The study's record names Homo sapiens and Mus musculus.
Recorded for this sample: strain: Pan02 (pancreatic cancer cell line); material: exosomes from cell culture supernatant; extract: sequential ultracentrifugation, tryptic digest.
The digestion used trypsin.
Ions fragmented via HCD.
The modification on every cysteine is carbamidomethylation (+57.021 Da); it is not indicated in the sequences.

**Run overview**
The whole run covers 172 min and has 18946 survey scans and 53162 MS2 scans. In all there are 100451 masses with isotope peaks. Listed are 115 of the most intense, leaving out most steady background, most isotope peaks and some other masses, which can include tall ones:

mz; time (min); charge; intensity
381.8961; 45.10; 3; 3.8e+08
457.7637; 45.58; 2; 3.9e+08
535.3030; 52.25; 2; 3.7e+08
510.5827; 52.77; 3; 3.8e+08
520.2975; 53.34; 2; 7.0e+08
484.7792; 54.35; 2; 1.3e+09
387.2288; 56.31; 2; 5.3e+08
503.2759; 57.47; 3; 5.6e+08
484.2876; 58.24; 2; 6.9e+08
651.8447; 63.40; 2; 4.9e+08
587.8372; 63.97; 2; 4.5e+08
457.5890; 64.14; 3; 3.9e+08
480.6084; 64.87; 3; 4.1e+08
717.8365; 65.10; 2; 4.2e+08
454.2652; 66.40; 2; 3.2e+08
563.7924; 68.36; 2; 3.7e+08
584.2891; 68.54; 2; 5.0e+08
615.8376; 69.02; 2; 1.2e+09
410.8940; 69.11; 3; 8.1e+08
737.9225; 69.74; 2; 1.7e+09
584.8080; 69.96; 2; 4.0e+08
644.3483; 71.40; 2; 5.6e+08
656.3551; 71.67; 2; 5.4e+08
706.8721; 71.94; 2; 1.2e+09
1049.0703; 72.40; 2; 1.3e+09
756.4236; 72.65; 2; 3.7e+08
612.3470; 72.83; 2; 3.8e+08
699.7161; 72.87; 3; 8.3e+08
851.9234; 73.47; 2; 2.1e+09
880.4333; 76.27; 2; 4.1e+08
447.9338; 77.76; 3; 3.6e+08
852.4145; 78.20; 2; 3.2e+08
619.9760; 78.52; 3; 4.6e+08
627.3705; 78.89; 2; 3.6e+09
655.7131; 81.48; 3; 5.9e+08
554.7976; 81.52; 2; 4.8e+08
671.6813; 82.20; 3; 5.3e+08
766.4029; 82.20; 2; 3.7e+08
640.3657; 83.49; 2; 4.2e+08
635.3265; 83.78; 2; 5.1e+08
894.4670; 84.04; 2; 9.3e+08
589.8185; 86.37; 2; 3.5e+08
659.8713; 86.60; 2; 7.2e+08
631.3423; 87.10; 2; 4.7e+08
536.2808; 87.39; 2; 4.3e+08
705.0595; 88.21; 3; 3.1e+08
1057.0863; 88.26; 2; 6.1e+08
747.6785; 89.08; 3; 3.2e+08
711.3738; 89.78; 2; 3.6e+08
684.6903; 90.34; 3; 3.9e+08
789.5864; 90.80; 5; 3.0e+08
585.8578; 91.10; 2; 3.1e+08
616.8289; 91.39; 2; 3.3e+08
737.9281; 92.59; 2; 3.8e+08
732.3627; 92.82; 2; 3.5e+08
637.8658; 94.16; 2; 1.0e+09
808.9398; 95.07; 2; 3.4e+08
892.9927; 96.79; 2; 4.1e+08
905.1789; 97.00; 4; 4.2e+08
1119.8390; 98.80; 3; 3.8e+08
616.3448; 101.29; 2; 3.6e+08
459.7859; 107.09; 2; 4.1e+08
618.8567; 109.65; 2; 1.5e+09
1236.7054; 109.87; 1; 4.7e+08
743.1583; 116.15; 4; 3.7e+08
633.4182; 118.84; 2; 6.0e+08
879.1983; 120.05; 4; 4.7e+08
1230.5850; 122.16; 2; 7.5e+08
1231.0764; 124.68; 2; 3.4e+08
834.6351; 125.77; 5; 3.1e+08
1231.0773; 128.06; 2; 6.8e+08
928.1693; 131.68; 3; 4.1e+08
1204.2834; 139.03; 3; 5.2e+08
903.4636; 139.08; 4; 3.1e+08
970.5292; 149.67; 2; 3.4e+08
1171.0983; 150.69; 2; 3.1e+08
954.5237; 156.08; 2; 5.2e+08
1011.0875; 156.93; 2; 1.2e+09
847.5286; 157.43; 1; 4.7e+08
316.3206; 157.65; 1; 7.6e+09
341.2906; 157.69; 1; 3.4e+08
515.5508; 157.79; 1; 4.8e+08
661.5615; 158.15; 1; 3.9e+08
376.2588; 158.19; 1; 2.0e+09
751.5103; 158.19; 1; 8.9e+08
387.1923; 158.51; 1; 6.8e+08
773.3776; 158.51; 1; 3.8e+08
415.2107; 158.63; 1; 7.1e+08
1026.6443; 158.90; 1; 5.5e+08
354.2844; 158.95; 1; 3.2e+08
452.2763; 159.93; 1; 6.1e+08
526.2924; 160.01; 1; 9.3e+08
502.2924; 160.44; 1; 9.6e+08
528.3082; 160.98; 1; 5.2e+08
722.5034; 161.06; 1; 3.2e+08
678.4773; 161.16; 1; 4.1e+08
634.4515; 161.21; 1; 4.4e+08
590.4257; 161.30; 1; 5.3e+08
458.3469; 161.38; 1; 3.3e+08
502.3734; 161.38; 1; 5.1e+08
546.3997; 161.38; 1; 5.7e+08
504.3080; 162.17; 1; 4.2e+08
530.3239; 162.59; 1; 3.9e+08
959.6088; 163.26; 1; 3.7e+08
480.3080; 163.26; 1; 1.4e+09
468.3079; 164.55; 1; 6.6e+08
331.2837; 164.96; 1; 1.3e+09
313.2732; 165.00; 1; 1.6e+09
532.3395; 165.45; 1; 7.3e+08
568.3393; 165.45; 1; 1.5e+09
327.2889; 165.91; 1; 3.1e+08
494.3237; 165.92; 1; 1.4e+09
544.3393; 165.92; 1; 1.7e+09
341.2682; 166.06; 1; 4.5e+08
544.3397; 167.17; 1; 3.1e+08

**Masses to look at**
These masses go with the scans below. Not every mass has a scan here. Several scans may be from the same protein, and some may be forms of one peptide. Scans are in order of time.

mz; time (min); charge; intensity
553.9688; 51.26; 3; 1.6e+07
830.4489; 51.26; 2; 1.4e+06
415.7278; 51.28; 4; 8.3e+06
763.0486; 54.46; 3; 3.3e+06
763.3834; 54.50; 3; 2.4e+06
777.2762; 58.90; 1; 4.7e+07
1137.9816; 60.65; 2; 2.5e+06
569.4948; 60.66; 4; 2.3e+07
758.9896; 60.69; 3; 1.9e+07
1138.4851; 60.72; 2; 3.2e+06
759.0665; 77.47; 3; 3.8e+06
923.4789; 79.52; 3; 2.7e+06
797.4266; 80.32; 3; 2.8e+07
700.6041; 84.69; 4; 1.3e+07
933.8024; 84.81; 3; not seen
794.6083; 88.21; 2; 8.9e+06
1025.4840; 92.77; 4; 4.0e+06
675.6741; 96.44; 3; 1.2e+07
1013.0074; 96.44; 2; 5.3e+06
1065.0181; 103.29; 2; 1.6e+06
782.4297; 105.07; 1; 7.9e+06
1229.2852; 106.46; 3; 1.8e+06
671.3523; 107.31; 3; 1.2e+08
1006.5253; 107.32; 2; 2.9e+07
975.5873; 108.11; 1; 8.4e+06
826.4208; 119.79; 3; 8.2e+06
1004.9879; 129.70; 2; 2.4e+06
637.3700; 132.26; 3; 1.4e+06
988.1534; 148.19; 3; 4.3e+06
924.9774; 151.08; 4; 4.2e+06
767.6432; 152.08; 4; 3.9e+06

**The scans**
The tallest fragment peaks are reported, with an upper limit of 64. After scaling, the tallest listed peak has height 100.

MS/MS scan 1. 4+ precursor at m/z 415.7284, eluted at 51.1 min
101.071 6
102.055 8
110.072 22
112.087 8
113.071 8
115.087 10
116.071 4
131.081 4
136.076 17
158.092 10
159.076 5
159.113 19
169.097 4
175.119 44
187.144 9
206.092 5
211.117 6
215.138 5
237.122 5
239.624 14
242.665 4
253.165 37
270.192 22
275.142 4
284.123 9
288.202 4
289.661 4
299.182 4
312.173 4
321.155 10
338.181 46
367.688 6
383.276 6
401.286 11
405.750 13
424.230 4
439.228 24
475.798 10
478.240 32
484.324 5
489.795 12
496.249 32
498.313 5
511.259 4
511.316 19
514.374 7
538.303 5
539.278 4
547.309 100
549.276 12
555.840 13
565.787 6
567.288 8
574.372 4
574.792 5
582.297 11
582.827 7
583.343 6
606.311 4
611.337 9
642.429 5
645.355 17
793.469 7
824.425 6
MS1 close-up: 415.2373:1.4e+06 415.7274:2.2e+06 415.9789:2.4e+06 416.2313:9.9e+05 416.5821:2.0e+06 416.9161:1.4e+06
Proposed sequence: LRLEAARPADAGTYR - 99%
Fragment ions: 102.055 [E immonium]; 112.087 [R-NH3 immonium]; 131.081 [GT-CO internal]; 136.076 [Y immonium]; 158.092 [y1-NH3+]; 159.076 [GT internal]; 169.097 [PA internal]; 175.119 [y1+]; 239.624 [y4-H2O++]; 253.165 [b2-NH3+]; 270.192 [b2+]; 275.142 [y5-H2O++]; 284.123 [PAD internal]; 299.182 [AAR internal]; 321.155 [y2-NH3+]; 338.181 [y2+]; 383.276 [b3+]; 405.750 [b7++]; 439.228 [y3+]; 478.240 [y4-H2O+]; 489.795 [b9++]; 496.249 [y4+]; 538.303 [b10-H2O++]; 539.278 [y10++]; 547.309 [b10++]; 549.276 [y5-H2O+]; 565.787 [y11-H2O++]; 567.288 [y5+]; 574.792 [y11++]; 582.827 [b11++]; 611.337 [b12++]; 793.469 [b7-NH3+]

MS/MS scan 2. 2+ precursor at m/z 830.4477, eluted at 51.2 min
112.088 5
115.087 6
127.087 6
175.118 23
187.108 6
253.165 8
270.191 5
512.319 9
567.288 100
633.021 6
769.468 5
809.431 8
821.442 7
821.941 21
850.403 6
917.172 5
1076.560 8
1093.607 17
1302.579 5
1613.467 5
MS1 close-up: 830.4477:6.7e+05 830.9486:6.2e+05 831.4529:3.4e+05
The same neutral mass as scan 1, at another charge and at about the same time. Shared peaks include scan 1's b2+, y1+ and y5+.
Proposed sequence: LRLEAARPADAGTYR - 90%
Fragment ions: 112.088 [R-NH3 immonium]; 175.118 [y1+]; 253.165 [b2-NH3+]; 270.191 [b2+]; 512.319 [b4+]; 567.288 [y5+]; 821.442 [parent-H2O++]; 821.941 [parent-NH3++]; 850.403 [y8+]; 1093.607 [b10+]

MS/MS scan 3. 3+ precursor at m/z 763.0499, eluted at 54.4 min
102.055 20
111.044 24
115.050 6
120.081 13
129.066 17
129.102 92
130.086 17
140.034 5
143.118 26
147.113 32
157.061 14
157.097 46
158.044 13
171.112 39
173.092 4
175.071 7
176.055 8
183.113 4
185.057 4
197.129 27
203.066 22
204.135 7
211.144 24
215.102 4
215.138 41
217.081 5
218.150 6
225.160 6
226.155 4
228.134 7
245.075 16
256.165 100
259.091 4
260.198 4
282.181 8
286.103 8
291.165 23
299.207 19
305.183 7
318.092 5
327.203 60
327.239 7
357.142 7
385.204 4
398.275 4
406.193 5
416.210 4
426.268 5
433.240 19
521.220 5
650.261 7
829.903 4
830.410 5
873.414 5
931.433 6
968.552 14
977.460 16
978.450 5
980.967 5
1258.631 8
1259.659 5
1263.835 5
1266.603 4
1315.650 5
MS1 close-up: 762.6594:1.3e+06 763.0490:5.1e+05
Proposed sequence: GVVAVDSTANGGPALGSREDQSAK picked at isotope +1 - 85%; GVVAVDSTAN[Deamidated]GGPALGSREDQSAK - 10%
Fragment ions (top candidate): 102.055 [E immonium]; 115.050 [GG internal]; 129.102 [a2+]; 130.086 [y1-NH3+]; 143.118 [VA-CO internal]; 147.113 [y1+]; 157.097 [b2+]; 171.112 [VA internal]; 173.092 [TA internal]; 175.071 [DS-CO internal]; 185.057 [DS-H2O internal]; 203.066 [DS internal]; 215.102 [VD internal]; 217.081 [ED-CO internal]; 218.150 [y2+]; 245.075 [ED internal]; 256.165 [b3+]; 282.181 [PAL internal]; 299.207 [a4+]; 305.183 [y3+]; 327.203 [b4+]; 385.204 [VAVD internal]; 398.275 [a5+]; 416.210 [y4-NH3+]; 426.268 [b5+]; 433.240 [y4+]; 829.903 [y17++]; 830.410 [y17++ iso1]; 873.414 [y18++]; 977.460 [y9+]; 1258.631 [y12+]; 1315.650 [y13+]

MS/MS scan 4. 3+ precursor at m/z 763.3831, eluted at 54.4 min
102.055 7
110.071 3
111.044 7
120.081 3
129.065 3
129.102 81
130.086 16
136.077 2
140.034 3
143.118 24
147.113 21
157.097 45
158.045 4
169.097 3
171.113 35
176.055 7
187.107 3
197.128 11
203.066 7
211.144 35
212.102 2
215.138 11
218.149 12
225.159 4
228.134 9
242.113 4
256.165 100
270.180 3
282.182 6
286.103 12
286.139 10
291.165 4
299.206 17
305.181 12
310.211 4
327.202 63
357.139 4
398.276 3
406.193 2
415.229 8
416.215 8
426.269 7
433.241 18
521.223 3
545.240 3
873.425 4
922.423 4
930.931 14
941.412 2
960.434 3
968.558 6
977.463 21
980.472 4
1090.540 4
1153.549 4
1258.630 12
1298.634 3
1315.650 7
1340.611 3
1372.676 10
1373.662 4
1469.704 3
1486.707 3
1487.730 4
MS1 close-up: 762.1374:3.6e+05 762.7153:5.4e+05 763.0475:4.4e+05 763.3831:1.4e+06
Proposed sequence: GVVAVDSTANGGPALGSREDQSAK picked at isotope +2 - 99%
Fragment ions: 102.055 [E immonium]; 129.102 [a2+]; 130.086 [y1-NH3+]; 143.118 [VA-CO internal]; 147.113 [y1+]; 157.097 [b2+]; 169.097 [PA internal]; 171.113 [VA internal]; 203.066 [DS internal]; 212.102 [GGP internal]; 218.149 [y2+]; 256.165 [b3+]; 270.180 [VVA internal]; 282.182 [PAL internal]; 286.139 [AVD internal]; 299.206 [a4+]; 305.181 [y3+]; 327.202 [b4+]; 398.276 [a5+]; 415.229 [y4-H2O+]; 416.215 [y4-NH3+]; 426.269 [b5+]; 433.241 [y4+]; 873.425 [y18++]; 922.423 [y19-NH3++]; 930.931 [y19++]; 960.434 [y9-NH3+]; 977.463 [y9+]; 980.472 [y20++]; 1090.540 [y10+]; 1258.630 [y12+]; 1298.634 [y13-NH3+]; 1315.650 [y13+]; 1372.676 [y14+]; 1469.704 [y15-NH3+]; 1486.707 [y15+]

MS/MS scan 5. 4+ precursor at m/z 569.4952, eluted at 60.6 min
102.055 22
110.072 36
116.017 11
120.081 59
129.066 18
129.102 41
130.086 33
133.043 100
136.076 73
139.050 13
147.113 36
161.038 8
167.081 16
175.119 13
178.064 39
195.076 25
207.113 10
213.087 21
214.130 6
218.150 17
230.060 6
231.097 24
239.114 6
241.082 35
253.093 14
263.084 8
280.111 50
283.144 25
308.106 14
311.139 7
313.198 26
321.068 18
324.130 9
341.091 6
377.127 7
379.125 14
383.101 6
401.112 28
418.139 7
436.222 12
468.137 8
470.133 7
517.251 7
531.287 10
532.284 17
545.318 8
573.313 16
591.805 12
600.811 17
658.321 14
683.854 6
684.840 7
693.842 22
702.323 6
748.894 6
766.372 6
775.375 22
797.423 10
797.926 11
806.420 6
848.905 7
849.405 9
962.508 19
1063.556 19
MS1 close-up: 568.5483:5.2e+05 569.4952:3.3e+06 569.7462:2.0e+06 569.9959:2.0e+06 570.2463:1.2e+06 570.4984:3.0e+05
Proposed sequence: EECCFYADHTGVVRDSMAK - 99%
Fragment ions: 102.055 [a1+]; 110.072 [H immonium]; 120.081 [F immonium]; 129.102 [y1-H2O+]; 130.086 [y1-NH3+]; 133.043 [C(cam) immonium]; 136.076 [Y immonium]; 147.113 [y1+]; 218.150 [y2+]; 231.097 [a2+]; 239.114 [HT internal]; 241.082 [b2-H2O+]; 253.093 [DH internal]; 280.111 [CF-CO internal]; 283.144 [FY-CO internal]; 308.106 [CF internal]; 311.139 [FY internal]; 321.068 [CC internal]; 324.130 [ADH internal]; 401.112 [b3-H2O+]; 436.222 [y4+]; 468.137 [CCF internal]; 517.251 [y14+++]; 532.284 [y10++]; 591.805 [y11-H2O++]; 600.811 [y11++]; 658.321 [y12++]; 684.840 [y13-H2O++]; 693.842 [y13++]; 766.372 [y14-H2O++]; 775.375 [y14++]; 806.420 [y7+]; 848.905 [y15++]; 849.405 [y15++ iso1]; 962.508 [y9+]; 1063.556 [y10+]

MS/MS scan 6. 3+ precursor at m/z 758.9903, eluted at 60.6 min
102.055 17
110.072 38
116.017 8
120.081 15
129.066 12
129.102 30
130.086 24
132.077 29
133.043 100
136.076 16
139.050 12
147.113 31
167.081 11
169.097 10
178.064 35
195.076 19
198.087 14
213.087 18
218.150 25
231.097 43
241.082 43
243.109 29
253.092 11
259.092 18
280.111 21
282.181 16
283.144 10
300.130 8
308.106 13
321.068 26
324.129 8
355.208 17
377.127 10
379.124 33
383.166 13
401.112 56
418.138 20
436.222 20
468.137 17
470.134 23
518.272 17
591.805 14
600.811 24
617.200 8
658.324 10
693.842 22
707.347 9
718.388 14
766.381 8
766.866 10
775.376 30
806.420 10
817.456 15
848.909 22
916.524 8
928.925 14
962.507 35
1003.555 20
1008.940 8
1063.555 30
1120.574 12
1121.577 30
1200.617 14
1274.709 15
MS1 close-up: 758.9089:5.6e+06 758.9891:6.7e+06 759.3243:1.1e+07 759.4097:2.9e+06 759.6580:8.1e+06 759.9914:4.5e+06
Same neutral mass as scan 5, in a different charge state and at about the same time. The peaks in common include scan 5's y7+, y9+, y10+, y11++, y12++, y13++, y14++ and y15++.
Proposed sequence: EECCFYADHTGVVRDSMAK - 99%
Fragment ions: 102.055 [a1+]; 110.072 [H immonium]; 120.081 [F immonium]; 129.102 [y1-H2O+]; 130.086 [y1-NH3+]; 133.043 [C(cam) immonium]; 136.076 [Y immonium]; 147.113 [y1+]; 218.150 [y2+]; 231.097 [a2+]; 241.082 [b2-H2O+]; 253.092 [DH internal]; 259.092 [b2+]; 280.111 [CF-CO internal]; 308.106 [CF internal]; 321.068 [CC internal]; 324.129 [ADH internal]; 401.112 [b3-H2O+]; 436.222 [y4+]; 468.137 [CCF internal]; 591.805 [y11-H2O++]; 600.811 [y11++]; 658.324 [y12++]; 693.842 [y13++]; 707.347 [y6+]; 766.866 [y14-NH3++]; 775.376 [y14++]; 806.420 [y7+]; 848.909 [y15++]; 928.925 [y16++]; 962.507 [y9+]; 1008.940 [y17++]; 1063.555 [y10+]; 1200.617 [y11+]

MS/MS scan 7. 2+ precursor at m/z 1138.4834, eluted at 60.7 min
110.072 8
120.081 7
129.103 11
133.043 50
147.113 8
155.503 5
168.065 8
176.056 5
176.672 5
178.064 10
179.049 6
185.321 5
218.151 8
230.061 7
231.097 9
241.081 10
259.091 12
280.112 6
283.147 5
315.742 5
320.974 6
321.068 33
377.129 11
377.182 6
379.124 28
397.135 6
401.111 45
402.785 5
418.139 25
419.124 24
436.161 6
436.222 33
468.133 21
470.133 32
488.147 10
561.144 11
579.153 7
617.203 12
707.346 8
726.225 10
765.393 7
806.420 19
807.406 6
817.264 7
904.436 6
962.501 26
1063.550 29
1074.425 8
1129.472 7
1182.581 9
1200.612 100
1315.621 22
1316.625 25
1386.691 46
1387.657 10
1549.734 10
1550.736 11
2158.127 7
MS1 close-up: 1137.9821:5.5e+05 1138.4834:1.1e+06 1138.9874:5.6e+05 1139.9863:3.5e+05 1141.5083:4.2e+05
Proposed sequence: EECCFYADHTGVVRDSMAK picked at isotope +1 - 99%
Fragment ions: 110.072 [H immonium]; 120.081 [F immonium]; 129.103 [y1-H2O+]; 133.043 [C(cam) immonium]; 147.113 [y1+]; 218.151 [y2+]; 231.097 [a2+]; 241.081 [b2-H2O+]; 259.091 [b2+]; 321.068 [CC internal]; 401.111 [b3-H2O+]; 419.124 [b3+]; 436.222 [y4+]; 468.133 [CCF internal]; 561.144 [b4-H2O+]; 579.153 [b4+]; 707.346 [y6+]; 726.225 [b5+]; 806.420 [y7+]; 962.501 [y9+]; 1063.550 [y10+]; 1129.472 [parent-NH3++]; 1200.612 [y11+]; 1315.621 [y12+]; 1316.625 [y12+ iso1]; 1386.691 [y13+]; 1549.734 [y14+]; 1550.736 [y14+ iso1]

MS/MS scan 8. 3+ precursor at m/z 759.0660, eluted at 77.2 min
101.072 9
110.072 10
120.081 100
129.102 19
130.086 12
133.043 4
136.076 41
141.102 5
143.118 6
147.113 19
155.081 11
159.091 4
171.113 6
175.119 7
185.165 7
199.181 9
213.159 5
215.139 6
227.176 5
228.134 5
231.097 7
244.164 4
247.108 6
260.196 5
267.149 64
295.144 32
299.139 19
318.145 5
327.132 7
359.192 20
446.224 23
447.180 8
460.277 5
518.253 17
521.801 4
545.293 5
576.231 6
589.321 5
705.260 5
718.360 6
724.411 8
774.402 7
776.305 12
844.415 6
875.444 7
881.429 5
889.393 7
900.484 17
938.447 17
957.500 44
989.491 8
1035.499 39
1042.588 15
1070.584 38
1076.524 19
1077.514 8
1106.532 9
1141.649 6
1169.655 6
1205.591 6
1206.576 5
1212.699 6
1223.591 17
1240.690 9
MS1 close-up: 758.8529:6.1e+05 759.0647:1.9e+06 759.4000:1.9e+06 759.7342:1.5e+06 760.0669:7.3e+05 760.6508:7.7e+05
Proposed sequence: IISREVSDGIVAPGYEEEALK - 99%
Fragment ions: 129.102 [y1-H2O+]; 130.086 [y1-NH3+]; 136.076 [Y immonium]; 147.113 [y1+]; 199.181 [a2+]; 227.176 [b2+]; 260.196 [y2+]; 318.145 [PGY internal]; 460.277 [y4+]; 518.253 [y9++]; 576.231 [PGYEE internal]; 589.321 [y5+]; 718.360 [y6+]; 881.429 [y7+]; 900.484 [b8+]; 938.447 [y8+]; 957.500 [b9+]; 1035.499 [y9+]; 1042.588 [a10+]; 1070.584 [b10+]; 1106.532 [y10+]; 1169.655 [b11+]; 1212.699 [a12+]; 1240.690 [b12+]

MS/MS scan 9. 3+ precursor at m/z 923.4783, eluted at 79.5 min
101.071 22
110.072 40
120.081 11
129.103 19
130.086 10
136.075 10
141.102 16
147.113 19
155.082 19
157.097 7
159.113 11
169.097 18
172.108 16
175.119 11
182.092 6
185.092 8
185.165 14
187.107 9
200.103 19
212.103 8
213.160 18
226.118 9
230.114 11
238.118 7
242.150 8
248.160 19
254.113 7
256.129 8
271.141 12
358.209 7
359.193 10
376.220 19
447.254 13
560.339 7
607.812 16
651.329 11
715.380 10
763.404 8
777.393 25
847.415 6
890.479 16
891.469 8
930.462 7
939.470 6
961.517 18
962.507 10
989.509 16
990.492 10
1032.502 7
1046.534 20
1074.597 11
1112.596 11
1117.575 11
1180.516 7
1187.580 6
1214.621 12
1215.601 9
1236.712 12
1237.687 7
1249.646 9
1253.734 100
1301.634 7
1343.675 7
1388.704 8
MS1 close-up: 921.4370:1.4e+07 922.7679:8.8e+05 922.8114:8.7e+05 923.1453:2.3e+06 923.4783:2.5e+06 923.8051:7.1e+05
Proposed sequence: QAATSPSRLTVHEGQELALGCLAQTK picked at isotope +2 - 80%; QAATSPSRLTVHEGQ[Deamidated]ELALGCLAQTK picked at isotope +1 - 15%
Fragment ions (top candidate): 101.071 [a1+]; 110.072 [H immonium]; 129.103 [y1-H2O+]; 130.086 [y1-NH3+]; 147.113 [y1+]; 157.097 [SP-CO internal]; 172.108 [a2+]; 182.092 [b2-H2O+]; 185.092 [SP internal]; 200.103 [b2+]; 212.103 [QT-H2O internal]; 230.114 [QT internal]; 242.150 [ALG internal]; 248.160 [y2+]; 254.113 [b3-NH3+]; 271.141 [b3+]; 358.209 [y3-H2O+]; 359.193 [y3-NH3+]; 376.220 [y3+]; 447.254 [y4+]; 560.339 [y5+]; 777.393 [y7+]; 890.479 [y8+]; 930.462 [b18-NH3++]; 961.517 [y9+]; 1074.597 [y10+]; 1112.596 [b11+]; 1187.580 [b23-NH3++]; 1249.646 [b12+]; 1301.634 [b25-H2O++]; 1388.704 [y13+]

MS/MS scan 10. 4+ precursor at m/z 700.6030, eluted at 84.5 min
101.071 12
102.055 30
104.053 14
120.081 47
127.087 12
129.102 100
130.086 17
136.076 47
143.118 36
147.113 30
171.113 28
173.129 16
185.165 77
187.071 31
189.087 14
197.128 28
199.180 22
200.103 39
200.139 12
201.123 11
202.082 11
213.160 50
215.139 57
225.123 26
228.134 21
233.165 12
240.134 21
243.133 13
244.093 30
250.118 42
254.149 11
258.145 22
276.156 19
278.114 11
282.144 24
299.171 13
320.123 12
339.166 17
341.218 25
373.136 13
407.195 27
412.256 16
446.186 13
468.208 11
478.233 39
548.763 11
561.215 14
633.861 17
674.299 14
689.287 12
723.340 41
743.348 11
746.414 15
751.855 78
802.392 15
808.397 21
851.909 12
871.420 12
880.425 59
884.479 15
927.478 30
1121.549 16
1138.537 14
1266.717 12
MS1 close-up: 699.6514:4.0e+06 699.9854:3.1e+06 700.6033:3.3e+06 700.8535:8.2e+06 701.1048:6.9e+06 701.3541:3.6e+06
Proposed sequence: LVAQLDTEGIGSLGPGYEDRHIAMEK - 98%
Fragment ions: 101.071 [Q immonium]; 102.055 [E immonium]; 104.053 [M immonium]; 129.102 [y1-H2O+]; 130.086 [y1-NH3+]; 136.076 [Y immonium]; 147.113 [y1+]; 185.165 [a2+]; 213.160 [b2+]; 228.134 [GIG internal]; 258.145 [y2-H2O+]; 276.156 [y2+]; 299.171 [VAQ internal]; 407.195 [y3+]; 412.256 [b4+]; 478.233 [y4+]; 723.340 [y12++]; 743.348 [y13-NH3++]; 751.855 [y13++]; 808.397 [y14++]; 851.909 [y15++]; 871.420 [y16-H2O++]; 880.425 [y16++]; 884.479 [y7+]; 927.478 [b9+]

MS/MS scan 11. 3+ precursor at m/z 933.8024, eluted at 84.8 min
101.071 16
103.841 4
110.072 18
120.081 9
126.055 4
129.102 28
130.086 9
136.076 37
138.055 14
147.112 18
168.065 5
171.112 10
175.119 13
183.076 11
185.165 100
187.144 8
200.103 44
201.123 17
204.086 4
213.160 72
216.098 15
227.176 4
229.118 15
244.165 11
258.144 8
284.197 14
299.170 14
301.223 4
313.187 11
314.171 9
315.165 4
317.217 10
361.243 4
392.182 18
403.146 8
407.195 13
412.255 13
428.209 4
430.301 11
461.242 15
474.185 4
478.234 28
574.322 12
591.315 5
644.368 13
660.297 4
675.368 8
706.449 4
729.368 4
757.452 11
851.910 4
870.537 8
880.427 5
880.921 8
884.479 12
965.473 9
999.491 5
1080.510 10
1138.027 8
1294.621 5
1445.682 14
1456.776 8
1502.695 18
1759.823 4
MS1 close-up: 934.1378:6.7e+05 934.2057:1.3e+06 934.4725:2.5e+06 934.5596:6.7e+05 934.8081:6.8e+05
The same neutral mass as scan 10, at another charge and at about the same time. Recurring here: scan 10's b2+, b4+, y1+, y3+, y4+, y7+, y15++ and y16++.
Proposed sequence: LVAQLDTEGIGSLGPGYEDRHIAMEK - 99%
Fragment ions: 101.071 [Q immonium]; 110.072 [H immonium]; 129.102 [y1-H2O+]; 130.086 [y1-NH3+]; 136.076 [Y immonium]; 147.112 [y1+]; 171.112 [VA internal]; 185.165 [a2+]; 200.103 [AQ internal]; 201.123 [SL internal]; 213.160 [b2+]; 229.118 [LD internal]; 258.144 [y2-H2O+]; 284.197 [b3+]; 299.170 [VAQ internal]; 313.187 [AQL internal]; 315.165 [GIGS internal]; 403.146 [DTEG internal]; 407.195 [y3+]; 412.255 [b4+]; 428.209 [AQLD internal]; 478.234 [y4+]; 591.315 [y5+]; 851.910 [y15++]; 880.427 [y16++]; 880.921 [y16++ iso1]; 884.479 [y7+]; 965.473 [y18++]; 999.491 [y8+]; 1080.510 [y20++]; 1138.027 [y21++]; 1445.682 [y12+]; 1502.695 [y13+]; 1759.823 [y16+]

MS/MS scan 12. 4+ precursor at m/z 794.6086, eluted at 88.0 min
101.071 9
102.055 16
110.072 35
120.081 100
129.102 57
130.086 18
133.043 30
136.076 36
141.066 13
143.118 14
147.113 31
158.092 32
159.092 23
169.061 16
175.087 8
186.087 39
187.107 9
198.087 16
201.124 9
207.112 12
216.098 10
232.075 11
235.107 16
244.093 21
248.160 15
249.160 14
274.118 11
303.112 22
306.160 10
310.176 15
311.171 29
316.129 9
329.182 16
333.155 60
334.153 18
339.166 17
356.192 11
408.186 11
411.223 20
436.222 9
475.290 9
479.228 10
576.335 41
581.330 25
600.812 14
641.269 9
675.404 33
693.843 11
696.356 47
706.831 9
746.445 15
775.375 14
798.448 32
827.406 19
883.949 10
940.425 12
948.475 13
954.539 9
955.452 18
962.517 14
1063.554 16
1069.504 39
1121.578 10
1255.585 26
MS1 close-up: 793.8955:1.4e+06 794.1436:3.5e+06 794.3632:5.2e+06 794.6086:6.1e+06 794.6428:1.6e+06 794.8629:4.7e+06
Proposed sequence: EGGLCAALKEECCFYADHTGVVRDSMAK picked at isotope +1 - 90%
Fragment ions: 102.055 [a1+]; 110.072 [H immonium]; 120.081 [F immonium]; 129.102 [y1-H2O+]; 130.086 [y1-NH3+]; 133.043 [C(cam) immonium]; 136.076 [Y immonium]; 147.113 [y1+]; 169.061 [b2-H2O+]; 201.124 [y2-NH3+]; 216.098 [a3+]; 244.093 [b3+]; 303.112 [CAA internal]; 339.166 [b4-H2O+]; 436.222 [y4+]; 600.812 [y11++]; 641.269 [b7-H2O+]; 693.843 [y13++]; 775.375 [y14++]; 962.517 [y9+]; 1063.554 [y10+]

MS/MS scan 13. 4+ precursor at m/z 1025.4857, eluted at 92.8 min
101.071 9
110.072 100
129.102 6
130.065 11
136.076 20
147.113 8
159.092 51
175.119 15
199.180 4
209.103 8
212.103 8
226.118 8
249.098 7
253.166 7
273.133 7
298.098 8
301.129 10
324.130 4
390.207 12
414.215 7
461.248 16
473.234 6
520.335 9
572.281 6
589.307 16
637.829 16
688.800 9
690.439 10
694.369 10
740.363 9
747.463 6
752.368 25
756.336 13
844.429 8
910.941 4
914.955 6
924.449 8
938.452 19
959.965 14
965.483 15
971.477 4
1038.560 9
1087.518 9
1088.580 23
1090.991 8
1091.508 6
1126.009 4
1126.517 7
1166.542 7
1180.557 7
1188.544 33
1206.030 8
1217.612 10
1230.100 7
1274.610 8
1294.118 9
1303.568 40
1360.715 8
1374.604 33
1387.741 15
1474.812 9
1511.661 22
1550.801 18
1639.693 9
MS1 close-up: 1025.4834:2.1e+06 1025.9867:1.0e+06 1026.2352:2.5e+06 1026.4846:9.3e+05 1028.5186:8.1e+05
Proposed sequence: LRLHGLGPEDEGIYHCAPSAWVQHADYSWYQAGSAR picked at isotope +1 - 98%
Fragment ions: 101.071 [Q immonium]; 110.072 [H immonium]; 136.076 [Y immonium]; 159.092 [W immonium]; 175.119 [y1+]; 209.103 [HA internal]; 253.166 [b2-NH3+]; 273.133 [YH-CO internal]; 298.098 [HC internal]; 301.129 [YH internal]; 324.130 [HAD internal]; 390.207 [y4+]; 414.215 [IYH internal]; 461.248 [y5+]; 520.335 [b4+]; 572.281 [y6-NH3+]; 589.307 [y6+]; 637.829 [b12++]; 690.439 [b6+]; 694.369 [b13++]; 747.463 [b7+]; 752.368 [y7+]; 756.336 [y13++]; 844.429 [b15++]; 924.449 [b16++]; 938.452 [y8+]; 959.965 [b17++]; 1087.518 [b20++]; 1088.580 [b10+]; 1126.009 [y20++]; 1126.517 [y20++ iso1]; 1180.557 [b21++]; 1188.544 [y10+]; 1206.030 [y21++]; 1217.612 [b11+]; 1230.100 [b22++]; 1294.118 [b23++]; 1303.568 [y11+]; 1374.604 [y12+]; 1387.741 [b13+]; 1511.661 [y13+]; 1550.801 [b14+]

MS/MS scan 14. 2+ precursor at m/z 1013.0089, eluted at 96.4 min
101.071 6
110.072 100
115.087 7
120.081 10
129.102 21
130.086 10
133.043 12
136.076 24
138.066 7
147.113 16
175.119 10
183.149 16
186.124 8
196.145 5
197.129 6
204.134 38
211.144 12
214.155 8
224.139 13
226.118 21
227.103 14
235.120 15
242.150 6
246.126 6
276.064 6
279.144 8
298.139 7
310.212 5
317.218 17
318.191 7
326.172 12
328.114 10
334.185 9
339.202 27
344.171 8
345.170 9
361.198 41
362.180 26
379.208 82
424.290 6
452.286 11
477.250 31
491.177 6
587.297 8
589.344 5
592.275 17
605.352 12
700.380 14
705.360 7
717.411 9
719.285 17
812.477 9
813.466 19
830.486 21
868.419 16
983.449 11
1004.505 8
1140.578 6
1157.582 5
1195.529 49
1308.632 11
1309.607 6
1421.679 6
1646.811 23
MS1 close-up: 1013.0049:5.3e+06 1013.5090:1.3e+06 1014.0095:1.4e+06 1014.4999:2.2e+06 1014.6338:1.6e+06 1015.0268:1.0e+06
Proposed sequence: QLHPQLLPDDYLDCLGK - 99%
Fragment ions: 101.071 [a1+]; 110.072 [H immonium]; 129.102 [y1-H2O+]; 130.086 [y1-NH3+]; 133.043 [C(cam) immonium]; 136.076 [Y immonium]; 147.113 [y1+]; 183.149 [LP-CO internal]; 186.124 [y2-H2O+]; 204.134 [y2+]; 211.144 [LP internal]; 214.155 [a2+]; 224.139 [b2-H2O+]; 226.118 [PQ internal]; 235.120 [HP internal]; 242.150 [b2+]; 276.064 [DC internal]; 317.218 [y3+]; 326.172 [LPD internal]; 328.114 [PDD internal]; 339.202 [PQL internal]; 361.198 [b3-H2O+]; 362.180 [b3-NH3+]; 379.208 [b3+]; 452.286 [PQLL internal]; 477.250 [y4+]; 491.177 [PDDY internal]; 587.297 [b5-NH3+]; 592.275 [y5+]; 700.380 [b6-NH3+]; 705.360 [y6+]; 719.285 [PDDYLD internal]; 812.477 [b7-H2O+]; 813.466 [b7-NH3+]; 830.486 [b7+]; 868.419 [y7+]; 983.449 [y8+]; 1195.529 [y10+]; 1646.811 [y14+]

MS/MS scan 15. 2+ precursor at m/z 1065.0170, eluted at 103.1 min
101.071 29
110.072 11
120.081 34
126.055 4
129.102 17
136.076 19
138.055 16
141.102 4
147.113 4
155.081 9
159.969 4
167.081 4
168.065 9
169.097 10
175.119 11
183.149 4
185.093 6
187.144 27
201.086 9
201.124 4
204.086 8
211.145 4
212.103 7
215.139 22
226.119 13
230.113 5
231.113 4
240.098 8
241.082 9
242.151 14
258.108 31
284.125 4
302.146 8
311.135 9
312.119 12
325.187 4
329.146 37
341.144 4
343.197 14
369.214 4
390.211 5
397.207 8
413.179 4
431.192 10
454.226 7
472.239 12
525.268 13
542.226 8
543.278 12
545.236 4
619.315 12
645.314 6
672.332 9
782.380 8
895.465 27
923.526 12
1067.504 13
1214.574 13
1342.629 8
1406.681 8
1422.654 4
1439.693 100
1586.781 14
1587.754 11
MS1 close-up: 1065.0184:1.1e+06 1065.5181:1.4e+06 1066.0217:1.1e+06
Proposed sequence: TLQEAFPGAFGDLYTQNTR - 99%
Fragment ions: 101.071 [Q immonium]; 120.081 [F immonium]; 136.076 [Y immonium]; 155.081 [PG internal]; 175.119 [y1+]; 187.144 [a2+]; 201.086 [EA internal]; 212.103 [TQ-H2O internal]; 215.139 [b2+]; 226.119 [PGA internal]; 230.113 [TQ internal]; 240.098 [QE-H2O internal]; 242.151 [LQ internal]; 258.108 [QE internal]; 311.135 [QEA-H2O internal]; 325.187 [b3-H2O+]; 329.146 [QEA internal]; 343.197 [b3+]; 390.211 [y3+]; 454.226 [b4-H2O+]; 472.239 [b4+]; 525.268 [b5-H2O+]; 543.278 [b5+]; 545.236 [PGAFGD internal]; 619.315 [y5+]; 672.332 [b6-H2O+]; 782.380 [y6+]; 895.465 [y7+]; 1067.504 [y9+]; 1214.574 [y10+]; 1342.629 [y12+]; 1422.654 [y13-NH3+]; 1439.693 [y13+]

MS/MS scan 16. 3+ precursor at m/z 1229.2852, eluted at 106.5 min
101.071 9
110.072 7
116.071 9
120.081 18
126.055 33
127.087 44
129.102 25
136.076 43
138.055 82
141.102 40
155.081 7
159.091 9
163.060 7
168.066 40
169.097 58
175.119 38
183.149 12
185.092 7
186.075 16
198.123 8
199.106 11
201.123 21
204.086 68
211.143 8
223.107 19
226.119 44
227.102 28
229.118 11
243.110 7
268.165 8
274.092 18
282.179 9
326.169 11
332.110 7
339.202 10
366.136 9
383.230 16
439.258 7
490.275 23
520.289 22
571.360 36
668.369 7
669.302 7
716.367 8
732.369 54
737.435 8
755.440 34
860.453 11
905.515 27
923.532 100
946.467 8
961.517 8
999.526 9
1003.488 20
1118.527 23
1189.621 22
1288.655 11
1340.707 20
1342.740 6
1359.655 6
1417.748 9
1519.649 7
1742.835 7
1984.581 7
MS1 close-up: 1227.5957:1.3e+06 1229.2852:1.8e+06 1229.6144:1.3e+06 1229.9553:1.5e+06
Proposed sequence: GRYLPEVMGDGLANQINNPEVEVDITKPDMTIR picked at isotope +1 - 85%
Fragment ions: 101.071 [Q immonium]; 136.076 [Y immonium]; 175.119 [y1+]; 326.169 [PEV internal]; 490.275 [b4+]; 520.289 [y4+]; 669.302 [PEVEVD internal]; 716.367 [b6+]; 732.369 [y6+]; 860.453 [y7+]; 946.467 [b8+]; 961.517 [y8+]; 1003.488 [b9+]; 1118.527 [b10+]; 1189.621 [y10+]; 1288.655 [b12+]; 1359.655 [b13+]; 1417.748 [y12+]

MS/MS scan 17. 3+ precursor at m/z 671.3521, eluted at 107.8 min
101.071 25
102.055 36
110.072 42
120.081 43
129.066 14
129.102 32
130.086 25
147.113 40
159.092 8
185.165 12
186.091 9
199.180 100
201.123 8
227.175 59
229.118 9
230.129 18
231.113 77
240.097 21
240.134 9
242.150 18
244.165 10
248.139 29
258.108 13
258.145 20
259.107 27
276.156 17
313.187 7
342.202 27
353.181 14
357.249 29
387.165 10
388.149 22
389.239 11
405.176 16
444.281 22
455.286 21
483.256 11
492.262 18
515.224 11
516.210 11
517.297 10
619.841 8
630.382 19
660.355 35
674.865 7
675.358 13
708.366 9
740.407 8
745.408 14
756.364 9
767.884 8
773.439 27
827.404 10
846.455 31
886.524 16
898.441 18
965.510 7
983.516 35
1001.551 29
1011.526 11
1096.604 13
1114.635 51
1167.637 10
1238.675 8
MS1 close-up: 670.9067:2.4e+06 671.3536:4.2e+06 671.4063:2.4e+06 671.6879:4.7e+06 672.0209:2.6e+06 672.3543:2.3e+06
Proposed sequence: QFEQLQAAIHTDLGALEK - 98%
Fragment ions: 101.071 [a1+]; 102.055 [E immonium]; 110.072 [H immonium]; 120.081 [F immonium]; 129.066 [GA internal]; 129.102 [y1-H2O+]; 130.086 [y1-NH3+]; 147.113 [y1+]; 201.123 [DL-CO internal]; 229.118 [DL internal]; 240.097 [EQ-H2O internal]; 242.150 [QL internal]; 248.139 [a2+]; 258.108 [EQ internal]; 258.145 [y2-H2O+]; 259.107 [b2-NH3+]; 276.156 [y2+]; 313.187 [LQA internal]; 387.165 [b3-H2O+]; 388.149 [b3-NH3+]; 389.239 [y3+]; 405.176 [b3+]; 483.256 [y9-H2O++]; 492.262 [y9++]; 515.224 [b4-H2O+]; 516.210 [b4-NH3+]; 517.297 [y5+]; 619.841 [y12++]; 630.382 [y6+]; 674.865 [y13-H2O++]; 675.358 [y13-NH3++]; 740.407 [y14++]; 745.408 [y7+]; 756.364 [b6-H2O+]; 767.884 [b14-H2O++]; 827.404 [b7-H2O+]; 846.455 [y8+]; 898.441 [b8-H2O+]; 965.510 [y9-H2O+]; 983.516 [y9+]; 1011.526 [b9-H2O+]; 1096.604 [y10+]; 1167.637 [y11+]; 1238.675 [y12+]
Probably mixed in: IILDLISESPIK [z=2] - 227.175 [b2+]; 357.249 [y3+]; 444.281 [y4+]; 455.286 [b4+]; 660.355 [y6+]; 773.439 [y7+]; 886.524 [y8+]; 1001.551 [y9+]; 1114.635 [y10+]

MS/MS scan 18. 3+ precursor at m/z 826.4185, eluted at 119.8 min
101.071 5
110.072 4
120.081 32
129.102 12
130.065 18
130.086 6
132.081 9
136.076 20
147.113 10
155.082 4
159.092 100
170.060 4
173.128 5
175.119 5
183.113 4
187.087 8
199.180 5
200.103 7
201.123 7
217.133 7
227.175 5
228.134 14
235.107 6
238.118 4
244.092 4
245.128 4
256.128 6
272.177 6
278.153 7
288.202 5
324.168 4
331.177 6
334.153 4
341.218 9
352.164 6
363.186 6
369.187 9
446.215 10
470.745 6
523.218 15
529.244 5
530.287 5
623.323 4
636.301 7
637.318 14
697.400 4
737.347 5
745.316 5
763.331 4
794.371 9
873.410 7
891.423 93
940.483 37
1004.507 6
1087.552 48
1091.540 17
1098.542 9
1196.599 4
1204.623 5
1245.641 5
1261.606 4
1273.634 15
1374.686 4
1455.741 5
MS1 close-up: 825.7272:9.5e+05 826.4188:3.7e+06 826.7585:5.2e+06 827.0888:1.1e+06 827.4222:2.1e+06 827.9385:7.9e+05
Proposed sequence: AQLRDIQDFWISLPGTLCSEK - 99%
Fragment ions: 101.071 [Q immonium]; 120.081 [F immonium]; 129.102 [y1-H2O+]; 130.086 [y1-NH3+]; 147.113 [y1+]; 155.082 [PG internal]; 159.092 [W immonium]; 173.128 [IS-CO internal]; 183.113 [IS-H2O internal]; 200.103 [b2+]; 201.123 [IS internal]; 238.118 [PGT-H2O internal]; 244.092 [QD internal]; 256.128 [PGT internal]; 334.153 [FW internal]; 363.186 [y3+]; 446.215 [y8++]; 470.745 [b8++]; 523.218 [y4+]; 529.244 [PGTLC internal]; 636.301 [y5+]; 637.318 [b10++]; 697.400 [b6+]; 737.347 [y6+]; 794.371 [y7+]; 873.410 [y8-H2O+]; 891.423 [y8+]; 940.483 [b8+]; 1004.507 [y9+]; 1087.552 [b9+]; 1091.540 [y10+]; 1204.623 [y11+]; 1245.641 [a10+]; 1273.634 [b10+]; 1455.741 [b12-H2O+]

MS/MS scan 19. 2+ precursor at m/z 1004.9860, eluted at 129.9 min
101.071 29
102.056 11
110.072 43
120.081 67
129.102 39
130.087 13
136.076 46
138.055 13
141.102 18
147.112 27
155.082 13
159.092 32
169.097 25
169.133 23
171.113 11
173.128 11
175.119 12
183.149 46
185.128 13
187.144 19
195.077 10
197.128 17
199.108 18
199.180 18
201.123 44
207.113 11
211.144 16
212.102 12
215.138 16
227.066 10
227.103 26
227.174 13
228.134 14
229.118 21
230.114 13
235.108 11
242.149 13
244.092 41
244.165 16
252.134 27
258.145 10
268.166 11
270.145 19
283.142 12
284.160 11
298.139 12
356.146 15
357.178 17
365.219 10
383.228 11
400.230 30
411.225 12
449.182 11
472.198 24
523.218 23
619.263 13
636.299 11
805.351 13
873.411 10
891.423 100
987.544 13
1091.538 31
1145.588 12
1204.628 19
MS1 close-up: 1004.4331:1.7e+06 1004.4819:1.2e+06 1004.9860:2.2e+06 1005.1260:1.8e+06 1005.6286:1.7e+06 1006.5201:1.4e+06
Compared with scan 18, this peptide measures about 468.28 Da lighter. The peaks in common include scan 18's y1+, y4+, y5+, y8+, y10+ and y11+. Shifted by that mass: that scan's b6+ to 229.118 (b2+ here), b8+ to 472.198 (b4+ here), b10+ to 805.351 (b6+ here).
Proposed sequence: DIQDFWISLPGTLCSEK - 99%
Fragment ions: 101.071 [Q immonium]; 102.056 [E immonium]; 120.081 [F immonium]; 129.102 [y1-H2O+]; 130.087 [y1-NH3+]; 147.112 [y1+]; 159.092 [W immonium]; 201.123 [a2+]; 229.118 [b2+]; 258.145 [y2-H2O+]; 268.166 [LPG internal]; 357.178 [b3+]; 449.182 [DFW internal]; 472.198 [b4+]; 523.218 [y4+]; 636.299 [y5+]; 805.351 [b6+]; 873.411 [y8-H2O+]; 891.423 [y8+]; 1091.538 [y10+]; 1204.628 [y11+]

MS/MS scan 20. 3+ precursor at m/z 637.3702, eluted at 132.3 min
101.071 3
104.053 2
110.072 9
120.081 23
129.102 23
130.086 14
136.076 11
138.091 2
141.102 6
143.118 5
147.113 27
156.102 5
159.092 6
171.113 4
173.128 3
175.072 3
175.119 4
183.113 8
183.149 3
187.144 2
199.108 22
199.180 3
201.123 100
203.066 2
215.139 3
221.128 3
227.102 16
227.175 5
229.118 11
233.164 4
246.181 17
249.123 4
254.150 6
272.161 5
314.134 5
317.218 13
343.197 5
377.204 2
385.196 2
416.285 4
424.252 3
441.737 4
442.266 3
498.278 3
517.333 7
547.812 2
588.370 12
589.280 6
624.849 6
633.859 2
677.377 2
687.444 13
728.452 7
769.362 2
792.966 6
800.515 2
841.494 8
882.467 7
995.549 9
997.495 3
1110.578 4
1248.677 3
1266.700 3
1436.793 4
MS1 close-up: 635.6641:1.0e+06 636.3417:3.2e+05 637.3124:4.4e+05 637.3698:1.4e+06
Proposed sequence: DLPESALRDLIVATVAVK - 99%
Fragment ions: 129.102 [y1-H2O+]; 130.086 [y1-NH3+]; 143.118 [VA-CO internal]; 147.113 [y1+]; 171.113 [VA internal]; 199.108 [PE-CO internal]; 199.180 [LI-CO internal]; 201.123 [a2+]; 227.102 [PE internal]; 227.175 [LI internal]; 229.118 [b2+]; 246.181 [y2+]; 254.150 [SAL-H2O internal]; 272.161 [SAL internal]; 314.134 [PES internal]; 317.218 [y3+]; 343.197 [ATVA internal]; 416.285 [y4+]; 441.737 [b8++]; 517.333 [y5+]; 588.370 [y6+]; 687.444 [y7+]; 728.452 [y14++]; 792.966 [y15++]; 841.494 [y16++]; 882.467 [b8+]; 997.495 [b9+]; 1110.578 [b10+]

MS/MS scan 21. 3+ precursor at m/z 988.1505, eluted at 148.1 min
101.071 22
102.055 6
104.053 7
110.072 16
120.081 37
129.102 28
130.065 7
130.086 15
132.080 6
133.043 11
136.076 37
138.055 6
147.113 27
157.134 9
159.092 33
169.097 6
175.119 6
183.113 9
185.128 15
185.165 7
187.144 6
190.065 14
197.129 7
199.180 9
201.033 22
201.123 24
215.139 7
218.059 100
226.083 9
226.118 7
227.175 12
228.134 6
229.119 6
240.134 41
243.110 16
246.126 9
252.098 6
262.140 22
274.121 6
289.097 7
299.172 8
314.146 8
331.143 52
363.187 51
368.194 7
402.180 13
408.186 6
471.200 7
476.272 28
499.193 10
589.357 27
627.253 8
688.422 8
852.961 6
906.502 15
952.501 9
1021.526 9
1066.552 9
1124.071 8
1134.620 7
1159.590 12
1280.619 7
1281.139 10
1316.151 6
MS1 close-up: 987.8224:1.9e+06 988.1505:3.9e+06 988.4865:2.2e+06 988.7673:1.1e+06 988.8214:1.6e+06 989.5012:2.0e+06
Proposed sequence: GCLANQADLDAEWRNLLDSMVLITDK picked at isotope +1 - 90%
Fragment ions: 101.071 [Q immonium]; 102.055 [E immonium]; 104.053 [M immonium]; 129.102 [y1-H2O+]; 130.086 [y1-NH3+]; 133.043 [C(cam) immonium]; 147.113 [y1+]; 157.134 [LA-CO internal]; 159.092 [W immonium]; 185.128 [LA internal]; 187.144 [IT-CO internal]; 190.065 [a2+]; 197.129 [IT-H2O internal]; 199.180 [LL-CO internal]; 201.123 [DL-CO internal]; 215.139 [IT internal]; 218.059 [b2+]; 227.175 [LL internal]; 228.134 [NL internal]; 229.119 [DL internal]; 243.110 [NQ internal]; 246.126 [CL-CO internal]; 262.140 [y2+]; 274.121 [CL internal]; 299.172 [LAN internal]; 314.146 [ANQ internal]; 331.143 [b3+]; 363.187 [y3+]; 402.180 [b4+]; 476.272 [y4+]; 499.193 [b5-NH3+]; 589.357 [y5+]; 627.253 [b6-NH3+]; 688.422 [y6+]; 906.502 [y8+]; 952.501 [y16++]; 1021.526 [y9+]; 1066.552 [y18++]; 1124.071 [y19++]; 1134.620 [y10+]; 1159.590 [y20++]; 1316.151 [y23++]

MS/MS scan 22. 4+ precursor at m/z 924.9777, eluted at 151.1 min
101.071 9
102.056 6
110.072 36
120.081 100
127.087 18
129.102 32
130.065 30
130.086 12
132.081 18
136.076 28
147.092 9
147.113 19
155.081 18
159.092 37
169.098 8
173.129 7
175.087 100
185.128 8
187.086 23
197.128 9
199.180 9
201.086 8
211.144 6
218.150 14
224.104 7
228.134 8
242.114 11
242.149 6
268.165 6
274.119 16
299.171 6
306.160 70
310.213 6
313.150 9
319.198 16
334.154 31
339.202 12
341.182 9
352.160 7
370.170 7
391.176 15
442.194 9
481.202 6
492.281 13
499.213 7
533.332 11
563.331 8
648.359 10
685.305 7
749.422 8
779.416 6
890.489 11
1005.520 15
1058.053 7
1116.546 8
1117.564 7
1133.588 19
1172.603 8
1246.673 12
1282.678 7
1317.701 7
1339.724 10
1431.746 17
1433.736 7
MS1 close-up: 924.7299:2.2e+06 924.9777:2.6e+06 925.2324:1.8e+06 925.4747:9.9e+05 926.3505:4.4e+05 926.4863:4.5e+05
Proposed sequence: FWGPSGAESVIGGVHVWLAEAINALQDNKDTLTAK picked at isotope +2 - 90%
Fragment ions: 101.071 [Q immonium]; 102.056 [E immonium]; 110.072 [H immonium]; 120.081 [F immonium]; 127.087 [GP-CO internal]; 129.102 [y1-H2O+]; 130.086 [y1-NH3+]; 147.113 [y1+]; 155.081 [GP internal]; 159.092 [W immonium]; 185.128 [LA internal]; 201.086 [AE internal]; 218.150 [y2+]; 224.104 [GPS-H2O internal]; 228.134 [IN internal]; 242.114 [GPS internal]; 242.149 [LQ internal]; 299.171 [AIN internal]; 306.160 [a2+]; 313.150 [PSGA internal]; 319.198 [y3+]; 334.154 [b2+]; 391.176 [b3+]; 442.194 [PSGAE internal]; 533.332 [y5+]; 648.359 [y6+]; 685.305 [b7-H2O+]; 890.489 [y8+]; 1005.520 [y9+]; 1058.053 [y19++]; 1116.546 [y10-NH3+]; 1133.588 [y10+]; 1246.673 [y11+]; 1282.678 [y24++]; 1317.701 [y12+]; 1431.746 [y13+]

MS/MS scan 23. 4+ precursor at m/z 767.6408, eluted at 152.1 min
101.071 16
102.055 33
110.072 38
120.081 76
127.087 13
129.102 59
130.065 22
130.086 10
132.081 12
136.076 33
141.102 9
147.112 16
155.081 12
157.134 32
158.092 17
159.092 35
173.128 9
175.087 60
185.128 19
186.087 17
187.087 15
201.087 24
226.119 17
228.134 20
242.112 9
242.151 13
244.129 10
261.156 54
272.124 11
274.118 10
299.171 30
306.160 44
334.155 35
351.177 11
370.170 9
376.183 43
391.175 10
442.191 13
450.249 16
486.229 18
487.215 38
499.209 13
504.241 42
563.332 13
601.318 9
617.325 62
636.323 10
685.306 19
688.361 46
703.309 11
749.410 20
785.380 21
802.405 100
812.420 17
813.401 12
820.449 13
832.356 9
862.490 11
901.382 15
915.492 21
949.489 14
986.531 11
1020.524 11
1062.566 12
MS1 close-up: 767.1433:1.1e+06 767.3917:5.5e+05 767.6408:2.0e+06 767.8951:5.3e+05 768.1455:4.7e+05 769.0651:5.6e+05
Proposed sequence: FWGPSGAESVIGGVHVWLAEAINALQDNK picked at isotope +2 - 90%
Fragment ions: 101.071 [Q immonium]; 102.055 [E immonium]; 110.072 [H immonium]; 120.081 [F immonium]; 127.087 [GP-CO internal]; 129.102 [y1-H2O+]; 130.086 [y1-NH3+]; 147.112 [y1+]; 155.081 [GP internal]; 157.134 [LA-CO internal]; 158.092 [NA-CO internal]; 159.092 [W immonium]; 185.128 [LA internal]; 186.087 [NA internal]; 201.087 [AE internal]; 228.134 [IN internal]; 242.112 [GPS internal]; 242.151 [LQ internal]; 244.129 [y2-NH3+]; 261.156 [y2+]; 272.124 [AEA internal]; 299.171 [AIN internal]; 306.160 [a2+]; 334.155 [b2+]; 351.177 [GGVH internal]; 376.183 [y3+]; 391.175 [b3+]; 442.191 [PSGAE internal]; 486.229 [y4-H2O+]; 487.215 [y4-NH3+]; 504.241 [y4+]; 617.325 [y5+]; 685.306 [b7-H2O+]; 688.361 [y6+]; 785.380 [y7-NH3+]; 802.405 [y7+]; 832.356 [b8+]; 901.382 [b9-H2O+]; 915.492 [y8+]; 986.531 [y9+]

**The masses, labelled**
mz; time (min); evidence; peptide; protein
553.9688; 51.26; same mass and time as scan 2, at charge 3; LRLEAARPADAGTYR; Igsf8
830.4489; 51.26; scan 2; LRLEAARPADAGTYR; Igsf8
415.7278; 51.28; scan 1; LRLEAARPADAGTYR; Igsf8
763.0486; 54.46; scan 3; GVVAVDSTANGGPALGSREDQSAK picked at isotope +1; Slc1a5
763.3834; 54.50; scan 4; GVVAVDSTANGGPALGSREDQSAK picked at isotope +2; Slc1a5
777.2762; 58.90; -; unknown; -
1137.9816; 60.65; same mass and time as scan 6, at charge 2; EECCFYADHTGVVRDSMAK; MLV-related proviral Env polyprotein (P10404)
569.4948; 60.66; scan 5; EECCFYADHTGVVRDSMAK; MLV-related proviral Env polyprotein (P10404)
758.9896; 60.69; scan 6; EECCFYADHTGVVRDSMAK; MLV-related proviral Env polyprotein (P10404)
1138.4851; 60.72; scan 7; EECCFYADHTGVVRDSMAK picked at isotope +1; MLV-related proviral Env polyprotein (P10404)
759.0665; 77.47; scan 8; IISREVSDGIVAPGYEEEALK; Atic
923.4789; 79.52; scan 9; QAATSPSRLTVHEGQELALGCLAQTK picked at isotope +2 (uncertain); Igsf8
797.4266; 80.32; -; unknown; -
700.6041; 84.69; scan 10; LVAQLDTEGIGSLGPGYEDRHIAMEK; Igsf8
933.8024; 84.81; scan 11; LVAQLDTEGIGSLGPGYEDRHIAMEK; Igsf8
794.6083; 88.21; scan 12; EGGLCAALKEECCFYADHTGVVRDSMAK picked at isotope +1; MLV-related proviral Env polyprotein (P10404)
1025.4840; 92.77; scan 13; LRLHGLGPEDEGIYHCAPSAWVQHADYSWYQAGSAR picked at isotope +1; Igsf8
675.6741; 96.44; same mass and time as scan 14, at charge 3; QLHPQLLPDDYLDCLGK; Gpc1
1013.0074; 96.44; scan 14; QLHPQLLPDDYLDCLGK; Gpc1
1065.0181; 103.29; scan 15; TLQEAFPGAFGDLYTQNTR; Gpc1
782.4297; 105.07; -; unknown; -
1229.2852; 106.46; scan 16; GRYLPEVMGDGLANQINNPEVEVDITKPDMTIR picked at isotope +1; Gpc1
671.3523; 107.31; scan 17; QFEQLQAAIHTDLGALEK; MLV-related proviral Env polyprotein (P10404)
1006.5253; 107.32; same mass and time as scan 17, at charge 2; QFEQLQAAIHTDLGALEK; MLV-related proviral Env polyprotein (P10404)
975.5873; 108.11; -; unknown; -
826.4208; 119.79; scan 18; AQLRDIQDFWISLPGTLCSEK; Gpc1
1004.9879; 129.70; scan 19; DIQDFWISLPGTLCSEK; Gpc1
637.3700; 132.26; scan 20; DLPESALRDLIVATVAVK; Atic
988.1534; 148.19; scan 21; GCLANQADLDAEWRNLLDSMVLITDK picked at isotope +1; Gpc1
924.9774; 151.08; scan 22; FWGPSGAESVIGGVHVWLAEAINALQDNKDTLTAK picked at isotope +2; Gpc1
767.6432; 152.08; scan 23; FWGPSGAESVIGGVHVWLAEAINALQDNK picked at isotope +2; Gpc1

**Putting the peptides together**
- Scans 1, 2, 9, 10, 11 and 13: 4 peptides of Immunoglobulin superfamily member 8 (Igsf8, Q8R366). These scans cover residues 164-189, 356-381, 389-403 and 527-562 of its 611 residues.
- Scans 5, 6, 7, 12 and 17: 3 peptides of MLV-related proviral Env polyprotein (P10404). These scans cover residues 475-492 and 522-549 of its 641 residues.
- Scans 8 and 20: 2 peptides of Bifunctional purine biosynthesis protein ATIC (Atic, Q9CWJ9). These scans cover residues 332-352 and 409-426 of its 592 residues.
- Scans 14, 15, 16, 18, 19, 21, 22 and 23: 8 peptides of Glypican-1 (Gpc1, Q9QZF2). These scans cover residues 121-139, 177-193, 277-337, 383-403 and 421-453 of its 557 residues.